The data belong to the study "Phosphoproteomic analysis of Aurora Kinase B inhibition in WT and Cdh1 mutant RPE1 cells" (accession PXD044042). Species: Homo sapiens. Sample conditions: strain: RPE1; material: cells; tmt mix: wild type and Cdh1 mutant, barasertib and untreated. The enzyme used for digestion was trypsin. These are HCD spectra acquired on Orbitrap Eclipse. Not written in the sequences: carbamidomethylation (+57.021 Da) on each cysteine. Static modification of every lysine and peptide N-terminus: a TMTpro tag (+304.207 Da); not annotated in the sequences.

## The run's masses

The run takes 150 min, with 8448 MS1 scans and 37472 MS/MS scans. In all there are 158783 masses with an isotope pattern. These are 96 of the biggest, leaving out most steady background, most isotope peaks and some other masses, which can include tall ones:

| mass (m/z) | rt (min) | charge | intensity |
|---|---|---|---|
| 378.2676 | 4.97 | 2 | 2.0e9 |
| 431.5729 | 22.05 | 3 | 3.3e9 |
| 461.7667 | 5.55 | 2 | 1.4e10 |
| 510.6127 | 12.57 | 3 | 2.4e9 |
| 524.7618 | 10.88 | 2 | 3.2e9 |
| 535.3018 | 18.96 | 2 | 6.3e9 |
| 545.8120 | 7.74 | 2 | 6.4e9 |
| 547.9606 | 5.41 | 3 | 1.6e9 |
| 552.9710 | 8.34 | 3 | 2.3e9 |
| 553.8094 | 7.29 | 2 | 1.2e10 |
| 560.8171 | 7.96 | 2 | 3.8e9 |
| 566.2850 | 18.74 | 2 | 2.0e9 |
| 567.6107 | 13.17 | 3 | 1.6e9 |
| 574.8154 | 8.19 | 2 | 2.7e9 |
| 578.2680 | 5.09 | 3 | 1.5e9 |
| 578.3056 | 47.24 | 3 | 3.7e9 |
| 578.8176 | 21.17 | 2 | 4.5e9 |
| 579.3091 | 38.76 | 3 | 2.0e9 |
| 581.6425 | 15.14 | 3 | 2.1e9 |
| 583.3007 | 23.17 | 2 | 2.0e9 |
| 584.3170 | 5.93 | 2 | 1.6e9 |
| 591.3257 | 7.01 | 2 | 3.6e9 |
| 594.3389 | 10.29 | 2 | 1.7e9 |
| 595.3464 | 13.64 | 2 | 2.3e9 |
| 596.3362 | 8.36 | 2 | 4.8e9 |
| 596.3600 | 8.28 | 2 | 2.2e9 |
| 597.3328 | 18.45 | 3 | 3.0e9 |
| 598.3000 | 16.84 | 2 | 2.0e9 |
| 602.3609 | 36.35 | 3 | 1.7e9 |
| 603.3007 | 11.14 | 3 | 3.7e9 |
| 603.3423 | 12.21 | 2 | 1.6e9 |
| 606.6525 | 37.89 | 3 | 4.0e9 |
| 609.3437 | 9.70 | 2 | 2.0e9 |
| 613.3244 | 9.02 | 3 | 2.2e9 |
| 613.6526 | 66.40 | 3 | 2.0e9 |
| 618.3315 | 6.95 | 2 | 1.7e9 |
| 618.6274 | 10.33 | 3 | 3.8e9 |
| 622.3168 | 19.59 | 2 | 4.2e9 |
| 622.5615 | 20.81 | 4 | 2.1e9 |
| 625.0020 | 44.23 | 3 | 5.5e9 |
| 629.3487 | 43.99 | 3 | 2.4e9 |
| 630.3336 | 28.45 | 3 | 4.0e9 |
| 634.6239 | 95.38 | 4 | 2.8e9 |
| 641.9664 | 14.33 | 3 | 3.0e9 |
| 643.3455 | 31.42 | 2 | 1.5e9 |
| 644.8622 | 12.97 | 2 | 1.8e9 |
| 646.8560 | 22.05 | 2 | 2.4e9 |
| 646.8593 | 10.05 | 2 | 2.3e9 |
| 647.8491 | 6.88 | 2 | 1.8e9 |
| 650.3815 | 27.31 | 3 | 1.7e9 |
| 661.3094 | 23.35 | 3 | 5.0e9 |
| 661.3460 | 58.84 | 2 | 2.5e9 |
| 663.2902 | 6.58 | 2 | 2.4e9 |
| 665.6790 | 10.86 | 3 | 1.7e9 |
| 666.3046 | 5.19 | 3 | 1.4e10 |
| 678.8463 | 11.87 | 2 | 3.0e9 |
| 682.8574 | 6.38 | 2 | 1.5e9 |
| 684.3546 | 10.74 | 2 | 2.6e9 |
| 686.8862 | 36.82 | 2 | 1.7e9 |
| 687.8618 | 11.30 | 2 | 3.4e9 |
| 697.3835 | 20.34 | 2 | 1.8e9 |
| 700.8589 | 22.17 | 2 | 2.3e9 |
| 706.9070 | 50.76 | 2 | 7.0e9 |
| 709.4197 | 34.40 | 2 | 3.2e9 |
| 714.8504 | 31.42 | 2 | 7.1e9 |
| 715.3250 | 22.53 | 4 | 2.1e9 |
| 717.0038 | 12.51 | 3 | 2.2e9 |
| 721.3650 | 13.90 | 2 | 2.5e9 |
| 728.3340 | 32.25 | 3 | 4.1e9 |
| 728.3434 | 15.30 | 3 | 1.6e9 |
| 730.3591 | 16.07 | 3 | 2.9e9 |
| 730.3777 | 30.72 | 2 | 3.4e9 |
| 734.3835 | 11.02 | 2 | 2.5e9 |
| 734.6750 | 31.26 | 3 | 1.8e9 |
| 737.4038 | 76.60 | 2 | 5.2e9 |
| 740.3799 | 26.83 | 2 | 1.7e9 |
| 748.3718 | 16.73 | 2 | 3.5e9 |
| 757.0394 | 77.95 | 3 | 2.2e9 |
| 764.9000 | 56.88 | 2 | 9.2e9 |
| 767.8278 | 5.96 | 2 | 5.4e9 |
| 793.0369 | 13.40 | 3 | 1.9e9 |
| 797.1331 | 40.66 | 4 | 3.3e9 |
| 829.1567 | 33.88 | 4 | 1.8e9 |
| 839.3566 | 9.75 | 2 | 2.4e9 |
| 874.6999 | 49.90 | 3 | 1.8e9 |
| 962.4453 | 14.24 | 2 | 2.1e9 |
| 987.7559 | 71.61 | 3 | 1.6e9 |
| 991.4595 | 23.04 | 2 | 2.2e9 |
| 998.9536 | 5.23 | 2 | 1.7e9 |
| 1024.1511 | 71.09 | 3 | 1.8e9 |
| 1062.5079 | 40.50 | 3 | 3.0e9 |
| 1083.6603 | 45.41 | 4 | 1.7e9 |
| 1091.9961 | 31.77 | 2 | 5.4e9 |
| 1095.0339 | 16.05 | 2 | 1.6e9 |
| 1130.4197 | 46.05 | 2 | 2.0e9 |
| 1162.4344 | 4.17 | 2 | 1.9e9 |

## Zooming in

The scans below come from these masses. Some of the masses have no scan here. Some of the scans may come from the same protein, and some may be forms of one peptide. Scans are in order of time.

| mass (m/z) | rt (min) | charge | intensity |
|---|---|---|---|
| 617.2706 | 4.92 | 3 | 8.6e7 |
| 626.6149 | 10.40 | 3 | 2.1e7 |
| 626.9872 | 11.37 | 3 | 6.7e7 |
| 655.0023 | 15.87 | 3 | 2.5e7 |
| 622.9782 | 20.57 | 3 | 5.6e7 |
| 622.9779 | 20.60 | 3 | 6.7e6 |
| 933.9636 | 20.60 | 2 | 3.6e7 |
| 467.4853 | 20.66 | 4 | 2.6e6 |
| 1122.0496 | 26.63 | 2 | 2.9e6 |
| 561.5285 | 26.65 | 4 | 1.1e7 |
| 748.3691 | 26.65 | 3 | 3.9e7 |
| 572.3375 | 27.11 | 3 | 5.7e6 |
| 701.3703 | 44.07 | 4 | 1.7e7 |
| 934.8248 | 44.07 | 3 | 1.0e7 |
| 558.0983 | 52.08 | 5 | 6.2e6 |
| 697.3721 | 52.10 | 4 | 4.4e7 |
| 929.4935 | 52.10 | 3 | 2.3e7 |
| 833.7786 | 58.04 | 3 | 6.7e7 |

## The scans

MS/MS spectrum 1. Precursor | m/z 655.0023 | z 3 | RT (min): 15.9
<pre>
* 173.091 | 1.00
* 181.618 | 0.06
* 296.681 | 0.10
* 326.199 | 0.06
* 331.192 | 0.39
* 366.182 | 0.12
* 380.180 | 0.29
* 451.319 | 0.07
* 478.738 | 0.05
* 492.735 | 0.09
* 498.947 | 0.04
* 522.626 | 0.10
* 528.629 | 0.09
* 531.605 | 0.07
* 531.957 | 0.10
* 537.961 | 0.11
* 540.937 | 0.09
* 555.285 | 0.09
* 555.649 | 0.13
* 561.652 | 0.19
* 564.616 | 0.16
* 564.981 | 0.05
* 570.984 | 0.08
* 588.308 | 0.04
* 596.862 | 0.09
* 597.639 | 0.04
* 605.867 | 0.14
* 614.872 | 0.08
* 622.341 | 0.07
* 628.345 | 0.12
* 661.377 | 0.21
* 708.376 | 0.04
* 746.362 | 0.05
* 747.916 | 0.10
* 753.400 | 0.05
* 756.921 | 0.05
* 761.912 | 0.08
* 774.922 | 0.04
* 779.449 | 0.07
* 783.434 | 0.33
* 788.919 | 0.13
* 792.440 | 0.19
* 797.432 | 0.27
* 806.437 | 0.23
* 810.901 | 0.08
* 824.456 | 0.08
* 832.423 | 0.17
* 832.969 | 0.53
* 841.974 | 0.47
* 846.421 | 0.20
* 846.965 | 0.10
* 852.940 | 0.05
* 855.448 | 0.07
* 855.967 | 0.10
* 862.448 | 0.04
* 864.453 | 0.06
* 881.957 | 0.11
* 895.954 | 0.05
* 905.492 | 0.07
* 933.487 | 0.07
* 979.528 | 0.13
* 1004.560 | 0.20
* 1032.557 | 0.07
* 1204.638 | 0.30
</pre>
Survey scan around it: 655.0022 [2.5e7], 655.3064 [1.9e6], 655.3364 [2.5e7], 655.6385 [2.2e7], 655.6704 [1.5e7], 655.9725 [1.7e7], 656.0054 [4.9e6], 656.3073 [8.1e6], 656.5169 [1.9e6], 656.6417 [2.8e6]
Peak identities:
173.091	y2
296.681	b2^2+
331.192	b3-H3PO4^2+
380.180	b3^2+
492.735	b5^2+
622.341	p-H3PO4^3+
661.377	b3-H3PO4
761.912	b12-H3PO4^2+
797.432	b13-H3PO4^2+
810.901	b12^2+
846.421	b13^2+
846.965	b14-H3PO4^2+
895.954	b14^2+
979.528	y11
1204.638	y13
Candidate sequences: {"MRS[Phospho]PQPARPGSAAVPG": "probable"}

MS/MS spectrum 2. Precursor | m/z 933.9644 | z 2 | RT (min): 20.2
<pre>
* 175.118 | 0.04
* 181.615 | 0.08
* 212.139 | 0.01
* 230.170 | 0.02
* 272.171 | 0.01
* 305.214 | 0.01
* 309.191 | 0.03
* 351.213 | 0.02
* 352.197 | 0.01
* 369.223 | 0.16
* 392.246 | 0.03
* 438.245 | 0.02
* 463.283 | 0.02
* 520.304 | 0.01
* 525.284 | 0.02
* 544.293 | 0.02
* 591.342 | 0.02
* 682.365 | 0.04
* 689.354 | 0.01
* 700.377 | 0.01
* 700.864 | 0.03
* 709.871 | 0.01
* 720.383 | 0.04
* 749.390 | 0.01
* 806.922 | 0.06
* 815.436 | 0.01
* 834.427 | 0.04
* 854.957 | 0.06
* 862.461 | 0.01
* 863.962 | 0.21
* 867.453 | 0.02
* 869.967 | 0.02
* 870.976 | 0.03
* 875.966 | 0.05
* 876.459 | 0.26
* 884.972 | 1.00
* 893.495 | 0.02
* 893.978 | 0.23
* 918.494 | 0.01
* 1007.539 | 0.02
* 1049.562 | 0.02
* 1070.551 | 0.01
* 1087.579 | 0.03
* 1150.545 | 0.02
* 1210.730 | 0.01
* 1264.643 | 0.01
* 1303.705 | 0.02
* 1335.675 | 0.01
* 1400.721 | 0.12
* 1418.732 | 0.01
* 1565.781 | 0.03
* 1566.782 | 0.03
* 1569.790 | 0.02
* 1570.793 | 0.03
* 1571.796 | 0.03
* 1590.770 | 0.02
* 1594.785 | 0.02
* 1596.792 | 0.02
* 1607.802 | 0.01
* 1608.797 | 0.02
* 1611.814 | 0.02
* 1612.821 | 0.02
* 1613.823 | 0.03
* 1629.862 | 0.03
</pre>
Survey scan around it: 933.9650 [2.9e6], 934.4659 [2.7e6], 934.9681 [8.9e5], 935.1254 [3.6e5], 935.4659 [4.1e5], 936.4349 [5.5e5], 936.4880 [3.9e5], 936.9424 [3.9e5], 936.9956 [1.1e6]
Peak identities:
175.118	y1
272.171	y2
305.214	intact tag
351.213	y3-H2O
352.197	y3-NH3
369.223	y3
392.246	b1
438.245	y4-H3PO4
463.283	b2
520.304	b3
525.284	y9-H3PO4^2+
544.293	b8^2+
591.342	b4
682.365	y6-H3PO4
689.354	y13-H3PO4^2+
700.864	b11-H3PO4^2+
720.383	b5
749.390	b12-H3PO4^2+
834.427	b6
884.972	p-H3PO4^2+
1049.562	y9-H3PO4
1070.551	b8-NH3
1087.579	b8
1400.721	b11-H3PO4
Candidate sequences: {"SAGAENPRPFS[Phospho]PPR": "confident"}

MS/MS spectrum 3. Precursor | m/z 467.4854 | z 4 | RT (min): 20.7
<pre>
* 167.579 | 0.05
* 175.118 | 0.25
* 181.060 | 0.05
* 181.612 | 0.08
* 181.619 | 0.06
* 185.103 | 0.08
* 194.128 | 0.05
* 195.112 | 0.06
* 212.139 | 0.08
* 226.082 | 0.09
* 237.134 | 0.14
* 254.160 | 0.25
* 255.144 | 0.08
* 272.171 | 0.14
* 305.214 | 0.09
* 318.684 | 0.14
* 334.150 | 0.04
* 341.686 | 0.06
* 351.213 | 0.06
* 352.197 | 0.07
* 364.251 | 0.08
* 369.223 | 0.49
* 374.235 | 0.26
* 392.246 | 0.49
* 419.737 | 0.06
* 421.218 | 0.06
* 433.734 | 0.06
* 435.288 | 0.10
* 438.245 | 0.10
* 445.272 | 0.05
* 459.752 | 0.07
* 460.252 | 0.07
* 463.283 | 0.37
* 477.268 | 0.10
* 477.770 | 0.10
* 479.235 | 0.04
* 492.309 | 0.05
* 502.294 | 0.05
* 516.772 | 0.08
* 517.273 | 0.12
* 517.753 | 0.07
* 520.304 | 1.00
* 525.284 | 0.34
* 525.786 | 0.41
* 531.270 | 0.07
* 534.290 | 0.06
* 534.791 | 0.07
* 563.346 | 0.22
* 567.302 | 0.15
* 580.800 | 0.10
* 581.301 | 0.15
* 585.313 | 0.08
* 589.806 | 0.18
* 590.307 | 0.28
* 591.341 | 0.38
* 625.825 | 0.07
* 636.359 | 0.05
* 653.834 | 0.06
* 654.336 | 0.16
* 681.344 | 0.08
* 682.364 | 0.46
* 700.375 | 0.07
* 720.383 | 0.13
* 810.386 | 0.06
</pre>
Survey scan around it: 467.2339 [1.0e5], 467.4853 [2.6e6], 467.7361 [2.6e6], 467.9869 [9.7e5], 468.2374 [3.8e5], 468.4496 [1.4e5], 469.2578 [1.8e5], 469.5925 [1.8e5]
Same neutral mass as scan 2, at another charge. Recurring here: scan 2's b1, b2, b3, b4, b5, y1, y2 and y3.
Peak identities:
175.118	y1
195.112	internal PP
254.160	y2-H2O
255.144	y2-NH3
272.171	y2
305.214	intact tag
341.686	y6-H3PO4^2+
351.213	y3-H2O
352.197	y3-NH3
364.251	a1
369.223	y3
392.246	b1
419.737	y7-H3PO4^2+
435.288	a2
438.245	y4-H3PO4
445.272	b2-H2O
463.283	b2
492.309	a3
502.294	b3-H2O
520.304	b3
525.284	y9-H3PO4^2+
525.786	y9-H3PO4^2+ 13C
563.346	a4
585.313	y5-H3PO4
589.806	y10-H3PO4^2+
591.341	b4
653.834	y12-H3PO4^2+
682.364	y6-H3PO4
720.383	b5
Candidate sequences: {"SAGAENPRPFS[Phospho]PPR": "confident"}

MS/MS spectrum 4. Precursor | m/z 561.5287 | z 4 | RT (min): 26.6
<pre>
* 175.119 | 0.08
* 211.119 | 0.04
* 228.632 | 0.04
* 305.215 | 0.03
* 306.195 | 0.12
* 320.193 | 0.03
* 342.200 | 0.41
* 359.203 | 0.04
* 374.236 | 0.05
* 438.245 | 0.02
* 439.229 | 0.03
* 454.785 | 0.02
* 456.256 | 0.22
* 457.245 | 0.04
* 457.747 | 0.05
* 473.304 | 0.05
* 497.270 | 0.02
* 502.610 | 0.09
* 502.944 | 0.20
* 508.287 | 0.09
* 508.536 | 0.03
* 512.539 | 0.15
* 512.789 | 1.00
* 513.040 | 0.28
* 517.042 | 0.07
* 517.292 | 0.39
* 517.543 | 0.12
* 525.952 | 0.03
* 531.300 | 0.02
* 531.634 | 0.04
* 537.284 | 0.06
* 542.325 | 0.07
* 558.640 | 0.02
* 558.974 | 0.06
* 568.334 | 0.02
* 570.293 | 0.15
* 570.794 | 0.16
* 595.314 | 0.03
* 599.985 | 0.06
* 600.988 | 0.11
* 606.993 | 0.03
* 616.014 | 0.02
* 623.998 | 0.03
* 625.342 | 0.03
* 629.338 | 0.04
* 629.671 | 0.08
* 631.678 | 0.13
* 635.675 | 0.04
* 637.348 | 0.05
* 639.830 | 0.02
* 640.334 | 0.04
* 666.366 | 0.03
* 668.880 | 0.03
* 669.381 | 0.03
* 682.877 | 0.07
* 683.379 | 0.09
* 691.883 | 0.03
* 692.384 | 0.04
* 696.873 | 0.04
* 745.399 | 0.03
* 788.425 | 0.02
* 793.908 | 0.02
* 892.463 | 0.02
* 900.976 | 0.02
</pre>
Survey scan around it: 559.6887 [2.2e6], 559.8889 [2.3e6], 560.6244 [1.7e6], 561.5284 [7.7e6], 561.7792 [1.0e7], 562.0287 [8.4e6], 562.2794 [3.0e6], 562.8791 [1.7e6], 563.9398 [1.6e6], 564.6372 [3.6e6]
Peak identities:
175.119	y1
228.632	y4^2+
305.215	intact tag
342.200	y6^2+
359.203	y3
438.245	y4-H2O
439.229	y4-NH3
456.256	y4
457.245	y8^2+
457.747	y8^2+ 13C
473.304	b2-H3PO4
502.610	y13^3+
570.293	y10^2+
570.794	y10^2+ 13C
639.830	y11-NH3^2+
666.366	y6-NH3
Candidate sequences: {"S[Phospho]VS[Phospho]PLRPETEARPPSR": "confident"}

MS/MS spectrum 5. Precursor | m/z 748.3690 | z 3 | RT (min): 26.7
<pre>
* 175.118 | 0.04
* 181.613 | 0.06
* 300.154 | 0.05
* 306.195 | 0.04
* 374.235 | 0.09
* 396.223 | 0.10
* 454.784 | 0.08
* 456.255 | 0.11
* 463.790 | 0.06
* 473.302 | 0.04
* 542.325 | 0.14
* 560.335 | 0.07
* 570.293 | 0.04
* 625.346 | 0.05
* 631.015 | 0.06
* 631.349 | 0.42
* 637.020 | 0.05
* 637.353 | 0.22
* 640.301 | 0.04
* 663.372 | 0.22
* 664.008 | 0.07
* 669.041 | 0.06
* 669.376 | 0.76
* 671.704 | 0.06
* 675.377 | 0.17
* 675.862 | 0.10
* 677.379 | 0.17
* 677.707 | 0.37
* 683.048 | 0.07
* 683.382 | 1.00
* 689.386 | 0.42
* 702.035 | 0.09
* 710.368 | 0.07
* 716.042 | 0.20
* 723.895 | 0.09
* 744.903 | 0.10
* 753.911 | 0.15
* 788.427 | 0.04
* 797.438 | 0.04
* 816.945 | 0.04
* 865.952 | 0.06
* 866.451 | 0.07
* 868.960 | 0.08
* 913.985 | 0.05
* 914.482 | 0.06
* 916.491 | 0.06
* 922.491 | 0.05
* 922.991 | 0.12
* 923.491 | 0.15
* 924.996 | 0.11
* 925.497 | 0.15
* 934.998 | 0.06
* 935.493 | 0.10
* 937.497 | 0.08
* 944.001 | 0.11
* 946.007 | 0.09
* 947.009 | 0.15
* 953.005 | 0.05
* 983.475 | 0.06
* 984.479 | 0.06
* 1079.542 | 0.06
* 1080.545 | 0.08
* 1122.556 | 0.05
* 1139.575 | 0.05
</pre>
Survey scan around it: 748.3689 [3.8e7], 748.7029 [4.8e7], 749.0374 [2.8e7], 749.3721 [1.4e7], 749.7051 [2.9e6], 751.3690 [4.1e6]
Same neutral mass as scan 4, in a different charge state and at about the same time. Shared peaks include scan 4's y1, y4 and y10^2+.
Peak identities:
175.118	y1
456.255	y4
473.302	b2-H3PO4
570.293	y10^2+
640.301	b3-H3PO4
744.903	y13-NH3^2+
1122.556	y10-NH3
1139.575	y10
Candidate sequences: {"S[Phospho]VS[Phospho]PLRPETEARPPSR": "probable"}

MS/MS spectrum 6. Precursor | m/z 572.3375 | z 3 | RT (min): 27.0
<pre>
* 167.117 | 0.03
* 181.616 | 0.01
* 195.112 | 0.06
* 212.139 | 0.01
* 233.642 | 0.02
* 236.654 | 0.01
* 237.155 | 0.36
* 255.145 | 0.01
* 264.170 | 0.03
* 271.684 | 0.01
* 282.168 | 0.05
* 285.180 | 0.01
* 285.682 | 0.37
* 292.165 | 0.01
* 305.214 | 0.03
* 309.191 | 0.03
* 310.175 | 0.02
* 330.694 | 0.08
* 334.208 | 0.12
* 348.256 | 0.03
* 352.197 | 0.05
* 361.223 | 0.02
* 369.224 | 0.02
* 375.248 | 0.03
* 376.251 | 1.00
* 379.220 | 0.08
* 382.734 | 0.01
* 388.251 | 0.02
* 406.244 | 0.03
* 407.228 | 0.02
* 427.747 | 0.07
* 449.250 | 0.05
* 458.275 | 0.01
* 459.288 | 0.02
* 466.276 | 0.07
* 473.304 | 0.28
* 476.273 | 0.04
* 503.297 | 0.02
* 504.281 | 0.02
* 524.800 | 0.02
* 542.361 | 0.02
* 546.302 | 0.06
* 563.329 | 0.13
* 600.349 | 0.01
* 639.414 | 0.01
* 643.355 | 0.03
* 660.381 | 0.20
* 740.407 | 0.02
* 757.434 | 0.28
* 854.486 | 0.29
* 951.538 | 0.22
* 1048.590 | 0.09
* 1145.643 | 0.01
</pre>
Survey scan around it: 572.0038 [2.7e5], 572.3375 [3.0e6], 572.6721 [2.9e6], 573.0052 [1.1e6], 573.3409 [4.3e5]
Peak identities:
167.117	internal PP-CO
195.112	internal PP
233.642	y4^2+
255.145	y2-NH3
282.168	y5^2+
292.165	internal PPP
305.214	intact tag
330.694	y6^2+
348.256	a1
352.197	y3-NH3
369.224	y3
376.251	b1
379.220	y7^2+
427.747	y8^2+
449.250	y4-NH3
466.276	y4
473.304	b2
476.273	y9^2+
524.800	y10^2+
542.361	a3
546.302	y5-NH3
563.329	y5
643.355	y6-NH3
660.381	y6
740.407	y7-NH3
757.434	y7
854.486	y8
951.538	y9
1048.590	y10
1145.643	y11
Candidate sequences: {"APPPPPPPPPPPPR": "confident"}

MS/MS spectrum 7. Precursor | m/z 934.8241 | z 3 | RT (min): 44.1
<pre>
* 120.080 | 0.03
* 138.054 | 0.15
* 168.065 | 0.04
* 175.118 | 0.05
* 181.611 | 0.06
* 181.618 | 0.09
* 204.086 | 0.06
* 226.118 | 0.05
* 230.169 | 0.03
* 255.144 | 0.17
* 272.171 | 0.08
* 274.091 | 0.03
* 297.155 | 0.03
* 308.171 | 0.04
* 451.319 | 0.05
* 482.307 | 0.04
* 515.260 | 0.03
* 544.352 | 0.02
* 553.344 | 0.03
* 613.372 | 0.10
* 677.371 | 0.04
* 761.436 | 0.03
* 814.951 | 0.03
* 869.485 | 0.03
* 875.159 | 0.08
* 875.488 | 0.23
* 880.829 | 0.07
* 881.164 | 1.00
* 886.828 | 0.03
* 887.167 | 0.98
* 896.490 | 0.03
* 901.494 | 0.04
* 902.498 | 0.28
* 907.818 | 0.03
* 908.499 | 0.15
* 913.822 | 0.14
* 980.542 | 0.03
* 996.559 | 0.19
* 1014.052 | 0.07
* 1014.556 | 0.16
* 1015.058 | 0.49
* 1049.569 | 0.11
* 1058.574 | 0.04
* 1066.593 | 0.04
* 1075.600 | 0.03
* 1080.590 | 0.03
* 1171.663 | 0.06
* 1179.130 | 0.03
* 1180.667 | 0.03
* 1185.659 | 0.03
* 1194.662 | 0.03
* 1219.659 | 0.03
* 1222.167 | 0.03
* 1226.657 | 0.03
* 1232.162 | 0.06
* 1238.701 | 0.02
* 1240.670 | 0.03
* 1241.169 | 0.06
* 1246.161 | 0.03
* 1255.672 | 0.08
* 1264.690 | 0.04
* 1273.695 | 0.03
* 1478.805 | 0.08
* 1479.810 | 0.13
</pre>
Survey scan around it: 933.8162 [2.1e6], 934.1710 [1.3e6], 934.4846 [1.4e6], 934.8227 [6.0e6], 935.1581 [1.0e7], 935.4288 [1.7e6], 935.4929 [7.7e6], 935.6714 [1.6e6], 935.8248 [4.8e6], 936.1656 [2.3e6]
Peak identities:
120.080	imm(F)
175.118	y1
255.144	y2-NH3
272.171	y2
482.307	y4
544.352	b2-CH4SO
553.344	y5
677.371	b3-H3PO4
996.559	y10
1014.556	y21^2+
1478.805	y16
1479.810	y16 13C
Candidate sequences: {"M[Oxidation]RS[Phospho]PQPARPGSAAVPGAAFAPIPR": "probable"}

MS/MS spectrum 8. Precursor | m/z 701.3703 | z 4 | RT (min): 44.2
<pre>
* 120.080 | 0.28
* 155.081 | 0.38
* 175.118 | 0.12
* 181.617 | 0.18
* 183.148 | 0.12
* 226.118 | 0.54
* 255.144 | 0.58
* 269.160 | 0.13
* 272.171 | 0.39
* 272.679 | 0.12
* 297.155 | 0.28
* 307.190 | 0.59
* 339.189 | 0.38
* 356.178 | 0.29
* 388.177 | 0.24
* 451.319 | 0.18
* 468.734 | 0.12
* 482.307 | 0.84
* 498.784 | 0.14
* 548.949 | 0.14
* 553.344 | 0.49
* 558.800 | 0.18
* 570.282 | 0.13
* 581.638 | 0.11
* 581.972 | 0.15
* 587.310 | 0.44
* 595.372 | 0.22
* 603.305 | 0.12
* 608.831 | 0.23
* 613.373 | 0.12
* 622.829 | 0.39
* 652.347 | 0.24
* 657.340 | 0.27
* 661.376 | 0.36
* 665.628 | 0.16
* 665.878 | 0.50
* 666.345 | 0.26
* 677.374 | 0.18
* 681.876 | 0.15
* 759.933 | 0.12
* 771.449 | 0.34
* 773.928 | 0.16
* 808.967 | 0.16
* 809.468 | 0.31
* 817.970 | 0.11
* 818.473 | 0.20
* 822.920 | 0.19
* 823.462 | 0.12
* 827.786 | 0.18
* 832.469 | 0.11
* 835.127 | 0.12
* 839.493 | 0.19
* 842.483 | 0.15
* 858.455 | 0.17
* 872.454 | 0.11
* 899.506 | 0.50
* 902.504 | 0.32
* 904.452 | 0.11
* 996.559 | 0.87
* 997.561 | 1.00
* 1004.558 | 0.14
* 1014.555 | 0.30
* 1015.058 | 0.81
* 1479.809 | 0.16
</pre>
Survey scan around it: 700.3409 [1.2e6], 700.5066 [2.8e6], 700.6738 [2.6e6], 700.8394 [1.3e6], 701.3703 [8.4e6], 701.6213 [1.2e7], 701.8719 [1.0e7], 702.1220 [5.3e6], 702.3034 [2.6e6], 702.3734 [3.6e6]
The same neutral mass as scan 7, at another charge and at about the same time. Shared peaks include scan 7's y1, y2, y4, y5, y10 and y21^2+.
Peak identities:
120.080	imm(F)
175.118	y1
226.118	internal PGA
255.144	y2-NH3
272.171	y2
297.155	internal QPA
339.189	b3-H3PO4^2+
388.177	b3^2+
482.307	y4
498.784	y10^2+
553.344	y5
677.374	b3-H3PO4
771.449	y7
842.483	y8
899.506	y9
996.559	y10
997.561	y10 13C
1014.555	y21^2+
Candidate sequences: {"M[Oxidation]RS[Phospho]PQPARPGSAAVPGAAFAPIPR": "probable"}

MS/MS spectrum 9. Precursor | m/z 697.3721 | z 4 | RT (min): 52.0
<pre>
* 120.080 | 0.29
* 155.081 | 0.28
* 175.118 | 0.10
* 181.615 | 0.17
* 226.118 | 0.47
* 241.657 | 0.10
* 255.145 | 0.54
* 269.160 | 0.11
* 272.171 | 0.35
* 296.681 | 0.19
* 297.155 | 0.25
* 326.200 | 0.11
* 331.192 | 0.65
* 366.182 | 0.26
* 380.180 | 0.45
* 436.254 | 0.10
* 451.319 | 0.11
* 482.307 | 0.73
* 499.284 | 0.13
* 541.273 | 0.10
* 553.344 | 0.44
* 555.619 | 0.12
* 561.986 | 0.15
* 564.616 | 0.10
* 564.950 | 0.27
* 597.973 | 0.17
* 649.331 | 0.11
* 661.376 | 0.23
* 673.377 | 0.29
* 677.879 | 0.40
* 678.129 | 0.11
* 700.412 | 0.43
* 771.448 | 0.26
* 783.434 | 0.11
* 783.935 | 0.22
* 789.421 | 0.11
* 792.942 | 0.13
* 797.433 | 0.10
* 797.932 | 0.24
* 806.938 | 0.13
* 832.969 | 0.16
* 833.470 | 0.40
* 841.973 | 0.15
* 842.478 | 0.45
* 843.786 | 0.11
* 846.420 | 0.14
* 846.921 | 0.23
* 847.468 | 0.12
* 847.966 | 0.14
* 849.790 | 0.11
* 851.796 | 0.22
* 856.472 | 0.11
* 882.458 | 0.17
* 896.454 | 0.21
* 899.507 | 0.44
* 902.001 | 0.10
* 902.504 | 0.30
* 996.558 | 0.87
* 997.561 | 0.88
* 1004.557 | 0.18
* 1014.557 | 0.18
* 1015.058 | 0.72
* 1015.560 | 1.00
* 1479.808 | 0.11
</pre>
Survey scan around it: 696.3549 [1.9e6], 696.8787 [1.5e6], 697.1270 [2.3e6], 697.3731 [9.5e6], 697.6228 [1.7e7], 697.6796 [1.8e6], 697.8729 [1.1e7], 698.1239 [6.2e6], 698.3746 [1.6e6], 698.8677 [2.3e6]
Against scan 7, the neutral mass is about 15.99 Da lighter. Recurring here: that scan's y1, y2, y4, y5, y10 and y21^2+.
Peak identities:
120.080	imm(F)
155.081	internal PG
175.118	y1
226.118	internal PQ
241.657	y4^2+
255.145	y2-NH3
272.171	y2
296.681	b2^2+
297.155	internal QPA
331.192	b3-H3PO4^2+
380.180	b3^2+
436.254	b1
482.307	y4
553.344	y5
564.616	b13^3+
661.376	b3-H3PO4
700.412	y6
771.448	y7
797.433	b13-H3PO4^2+
842.478	y8
846.420	b13^2+
846.921	b13^2+ 13C
899.507	y9
902.001	y19^2+
996.558	y10
997.561	y10 13C
1014.557	y21^2+
Candidate sequences: {"MRS[Phospho]PQPARPGSAAVPGAAFAPIPR": "confident"}

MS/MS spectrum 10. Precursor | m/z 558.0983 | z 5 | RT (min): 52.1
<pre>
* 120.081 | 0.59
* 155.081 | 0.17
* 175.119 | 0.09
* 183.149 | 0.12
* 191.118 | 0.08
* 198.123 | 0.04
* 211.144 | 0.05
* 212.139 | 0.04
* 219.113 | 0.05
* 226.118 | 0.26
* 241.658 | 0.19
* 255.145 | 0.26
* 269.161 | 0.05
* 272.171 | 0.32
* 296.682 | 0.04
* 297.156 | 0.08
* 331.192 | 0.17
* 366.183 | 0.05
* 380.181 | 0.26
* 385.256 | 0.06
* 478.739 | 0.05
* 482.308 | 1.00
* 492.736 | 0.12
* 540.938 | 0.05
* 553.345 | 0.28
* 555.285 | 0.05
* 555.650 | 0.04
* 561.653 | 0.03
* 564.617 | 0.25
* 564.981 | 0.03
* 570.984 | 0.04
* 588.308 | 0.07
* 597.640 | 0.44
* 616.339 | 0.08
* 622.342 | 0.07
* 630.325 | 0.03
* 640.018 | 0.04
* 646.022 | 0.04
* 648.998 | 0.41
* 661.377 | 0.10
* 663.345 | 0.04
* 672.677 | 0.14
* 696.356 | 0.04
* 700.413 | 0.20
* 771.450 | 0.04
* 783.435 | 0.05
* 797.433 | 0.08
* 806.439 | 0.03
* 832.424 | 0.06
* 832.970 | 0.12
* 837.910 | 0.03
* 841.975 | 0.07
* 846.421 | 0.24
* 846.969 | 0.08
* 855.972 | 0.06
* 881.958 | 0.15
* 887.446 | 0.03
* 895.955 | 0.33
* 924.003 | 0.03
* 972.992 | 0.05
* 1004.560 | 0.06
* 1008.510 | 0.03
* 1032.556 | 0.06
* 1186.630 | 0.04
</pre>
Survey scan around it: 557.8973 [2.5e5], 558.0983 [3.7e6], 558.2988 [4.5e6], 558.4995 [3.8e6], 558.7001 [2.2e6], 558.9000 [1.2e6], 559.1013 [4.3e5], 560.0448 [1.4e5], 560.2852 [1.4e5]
The same neutral mass as scan 9, at another charge and at about the same time. The peaks in common include scan 9's b13^3+, y1, y2, y4, y4^2+, y5, y6 and y7.
Peak identities:
120.081	imm(F)
155.081	internal PG
175.119	y1
183.149	internal PI-CO
191.118	internal AF-CO
198.123	internal PQ-CO
211.144	internal PI
219.113	internal AF
226.118	internal PQ
241.658	y4^2+
255.145	y2-NH3
272.171	y2
296.682	b2^2+
297.156	internal QPA
331.192	b3-H3PO4^2+
380.181	b3^2+
385.256	y3
482.308	y4
492.736	b5^2+
540.938	b12^3+
553.345	y5
564.617	b13^3+
597.640	b14^3+
648.998	b16^3+
661.377	b3-H3PO4
672.677	b17^3+
696.356	b18^3+
700.413	y6
771.450	y7
797.433	b13-H3PO4^2+
837.910	b13-NH3^2+
846.421	b13^2+
846.969	b14-H3PO4^2+
887.446	b14-NH3^2+
895.955	b14^2+
924.003	b16-H3PO4^2+
972.992	b16^2+
1008.510	b17^2+
Candidate sequences: {"MRS[Phospho]PQPARPGSAAVPGAAFAPIPR": "confident"}

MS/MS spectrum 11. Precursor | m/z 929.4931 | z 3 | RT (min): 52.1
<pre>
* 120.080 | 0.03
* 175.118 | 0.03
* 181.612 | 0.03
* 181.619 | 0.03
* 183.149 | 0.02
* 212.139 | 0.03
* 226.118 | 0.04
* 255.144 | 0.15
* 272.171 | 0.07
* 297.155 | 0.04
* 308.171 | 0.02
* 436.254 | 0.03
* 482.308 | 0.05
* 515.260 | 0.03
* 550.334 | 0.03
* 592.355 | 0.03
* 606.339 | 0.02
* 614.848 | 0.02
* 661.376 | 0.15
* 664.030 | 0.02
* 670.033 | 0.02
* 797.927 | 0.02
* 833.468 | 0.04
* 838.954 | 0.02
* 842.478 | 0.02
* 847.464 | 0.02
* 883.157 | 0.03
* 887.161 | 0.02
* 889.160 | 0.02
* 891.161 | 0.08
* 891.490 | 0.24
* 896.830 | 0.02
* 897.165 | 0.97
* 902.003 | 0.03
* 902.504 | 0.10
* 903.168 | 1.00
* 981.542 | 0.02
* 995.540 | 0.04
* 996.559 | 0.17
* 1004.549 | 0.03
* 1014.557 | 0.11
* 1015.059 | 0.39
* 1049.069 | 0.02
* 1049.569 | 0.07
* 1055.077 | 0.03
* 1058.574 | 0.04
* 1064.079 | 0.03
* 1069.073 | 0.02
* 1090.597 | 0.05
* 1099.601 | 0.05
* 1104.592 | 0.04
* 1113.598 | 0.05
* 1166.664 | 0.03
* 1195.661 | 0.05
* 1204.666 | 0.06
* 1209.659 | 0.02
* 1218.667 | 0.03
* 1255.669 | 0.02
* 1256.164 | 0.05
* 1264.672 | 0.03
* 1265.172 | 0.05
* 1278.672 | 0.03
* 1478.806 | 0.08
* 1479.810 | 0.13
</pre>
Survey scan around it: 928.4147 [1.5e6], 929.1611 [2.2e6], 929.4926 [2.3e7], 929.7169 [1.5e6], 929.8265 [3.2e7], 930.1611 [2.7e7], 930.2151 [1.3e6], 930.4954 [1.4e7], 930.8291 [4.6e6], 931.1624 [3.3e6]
Same neutral mass as scan 9, at another charge and at about the same time. The peaks in common include that scan's b1, y1, y2, y4, y8, y10, y19^2+ and y21^2+.
Peak identities:
120.080	imm(F)
175.118	y1
255.144	y2-NH3
272.171	y2
436.254	b1
482.308	y4
592.355	b2
661.376	b3-H3PO4
842.478	y8
896.830	p-H3PO4^3+
902.003	y19^2+
996.559	y10
1014.557	y21^2+
1049.069	y22-H3PO4^2+
1166.664	y12
1478.806	y16
1479.810	y16 13C
Candidate sequences: {"MRS[Phospho]PQPARPGSAAVPGAAFAPIPR": "probable"}

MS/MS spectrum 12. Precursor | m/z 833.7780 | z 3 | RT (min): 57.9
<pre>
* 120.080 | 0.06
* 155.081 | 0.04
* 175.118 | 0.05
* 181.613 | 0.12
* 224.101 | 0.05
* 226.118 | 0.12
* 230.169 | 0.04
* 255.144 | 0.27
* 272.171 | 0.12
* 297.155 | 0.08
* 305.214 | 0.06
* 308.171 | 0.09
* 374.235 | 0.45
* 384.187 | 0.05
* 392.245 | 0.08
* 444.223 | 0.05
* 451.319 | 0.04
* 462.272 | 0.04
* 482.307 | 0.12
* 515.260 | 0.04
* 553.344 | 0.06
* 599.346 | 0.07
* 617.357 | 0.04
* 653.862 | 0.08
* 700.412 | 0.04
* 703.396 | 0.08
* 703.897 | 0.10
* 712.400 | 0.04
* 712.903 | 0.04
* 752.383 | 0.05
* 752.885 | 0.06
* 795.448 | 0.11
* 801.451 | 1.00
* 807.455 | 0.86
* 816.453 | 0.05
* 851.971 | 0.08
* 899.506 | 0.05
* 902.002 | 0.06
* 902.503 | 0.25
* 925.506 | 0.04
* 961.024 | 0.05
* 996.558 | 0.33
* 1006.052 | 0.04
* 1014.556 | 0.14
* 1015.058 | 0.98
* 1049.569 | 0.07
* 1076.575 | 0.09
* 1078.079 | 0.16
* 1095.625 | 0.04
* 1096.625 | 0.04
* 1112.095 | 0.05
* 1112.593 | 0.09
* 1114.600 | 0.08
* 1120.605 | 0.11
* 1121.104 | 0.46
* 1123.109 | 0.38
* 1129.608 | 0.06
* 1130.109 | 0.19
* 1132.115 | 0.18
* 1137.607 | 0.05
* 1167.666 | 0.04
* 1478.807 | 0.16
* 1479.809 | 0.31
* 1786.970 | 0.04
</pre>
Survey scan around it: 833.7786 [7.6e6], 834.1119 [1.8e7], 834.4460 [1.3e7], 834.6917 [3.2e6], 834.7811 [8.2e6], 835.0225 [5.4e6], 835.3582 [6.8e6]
Against scan 10, this peptide measures about 287.14 Da lighter. The peaks in common include scan 10's y1, y2, y4, y5 and y6. Moved by the same mass, divided by the ion's charge: scan 10's b14^2+ to 752.383 (b12^2+ here).
Peak identities:
120.080	imm(F)
175.118	y1
226.118	internal PGA
255.144	y2-NH3
272.171	y2
297.155	internal QPA
305.214	intact tag
384.187	internal PGSAA
444.223	internal PGAAF
462.272	b6-H3PO4^2+
482.307	y4
515.260	internal PGAAFA
553.344	y5
599.346	b3-H3PO4
653.862	b11-H3PO4^2+
700.412	y6
703.396	b12-H3PO4^2+
703.897	b12-H3PO4^2+ 13C
752.383	b12^2+
752.885	b12^2+ 13C
899.506	y9
902.002	y19^2+
996.558	y10
1006.052	y21-NH3^2+
1014.556	y21^2+
1095.625	y11
1096.625	y11 13C
1478.807	y16
Candidate sequences: {"S[Phospho]PQPARPGSAAVPGAAFAPIPR": "confident"}

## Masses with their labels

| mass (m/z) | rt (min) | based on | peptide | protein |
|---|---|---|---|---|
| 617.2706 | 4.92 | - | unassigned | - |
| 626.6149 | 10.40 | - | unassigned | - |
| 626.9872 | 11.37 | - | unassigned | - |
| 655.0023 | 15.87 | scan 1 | MRS[Phospho]PQPARPGSAAVPG | SYNPO |
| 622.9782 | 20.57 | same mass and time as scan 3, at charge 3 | SAGAENPRPFS[Phospho]PPR | SYNPO |
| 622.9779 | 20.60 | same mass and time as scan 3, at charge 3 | SAGAENPRPFS[Phospho]PPR | SYNPO |
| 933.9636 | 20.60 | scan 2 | SAGAENPRPFS[Phospho]PPR | SYNPO |
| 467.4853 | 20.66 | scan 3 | SAGAENPRPFS[Phospho]PPR | SYNPO |
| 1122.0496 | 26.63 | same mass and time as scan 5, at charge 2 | S[Phospho]VS[Phospho]PLRPETEARPPSR | SYNPO |
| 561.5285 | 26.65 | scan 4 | S[Phospho]VS[Phospho]PLRPETEARPPSR | SYNPO |
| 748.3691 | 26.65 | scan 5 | S[Phospho]VS[Phospho]PLRPETEARPPSR | SYNPO |
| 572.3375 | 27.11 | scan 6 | APPPPPPPPPPPPR | SYNPO |
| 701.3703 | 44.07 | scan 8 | M[Oxidation]RS[Phospho]PQPARPGSAAVPGAAFAPIPR | SYNPO |
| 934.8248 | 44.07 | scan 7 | M[Oxidation]RS[Phospho]PQPARPGSAAVPGAAFAPIPR | SYNPO |
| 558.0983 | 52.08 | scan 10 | MRS[Phospho]PQPARPGSAAVPGAAFAPIPR | SYNPO |
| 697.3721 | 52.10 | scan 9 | MRS[Phospho]PQPARPGSAAVPGAAFAPIPR | SYNPO |
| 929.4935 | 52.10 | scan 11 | MRS[Phospho]PQPARPGSAAVPGAAFAPIPR | SYNPO |
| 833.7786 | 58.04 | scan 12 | S[Phospho]PQPARPGSAAVPGAAFAPIPR | SYNPO |

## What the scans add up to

- Scans 1, 2, 3, 4, 5, 6, 7, 8, 9, 10, 11 and 12: 6 peptides of Isoform 2 of Synaptopodin (SYNPO, Q8N3V7-2). These scans cover residues 736-751 and 774-825 of its 903 residues.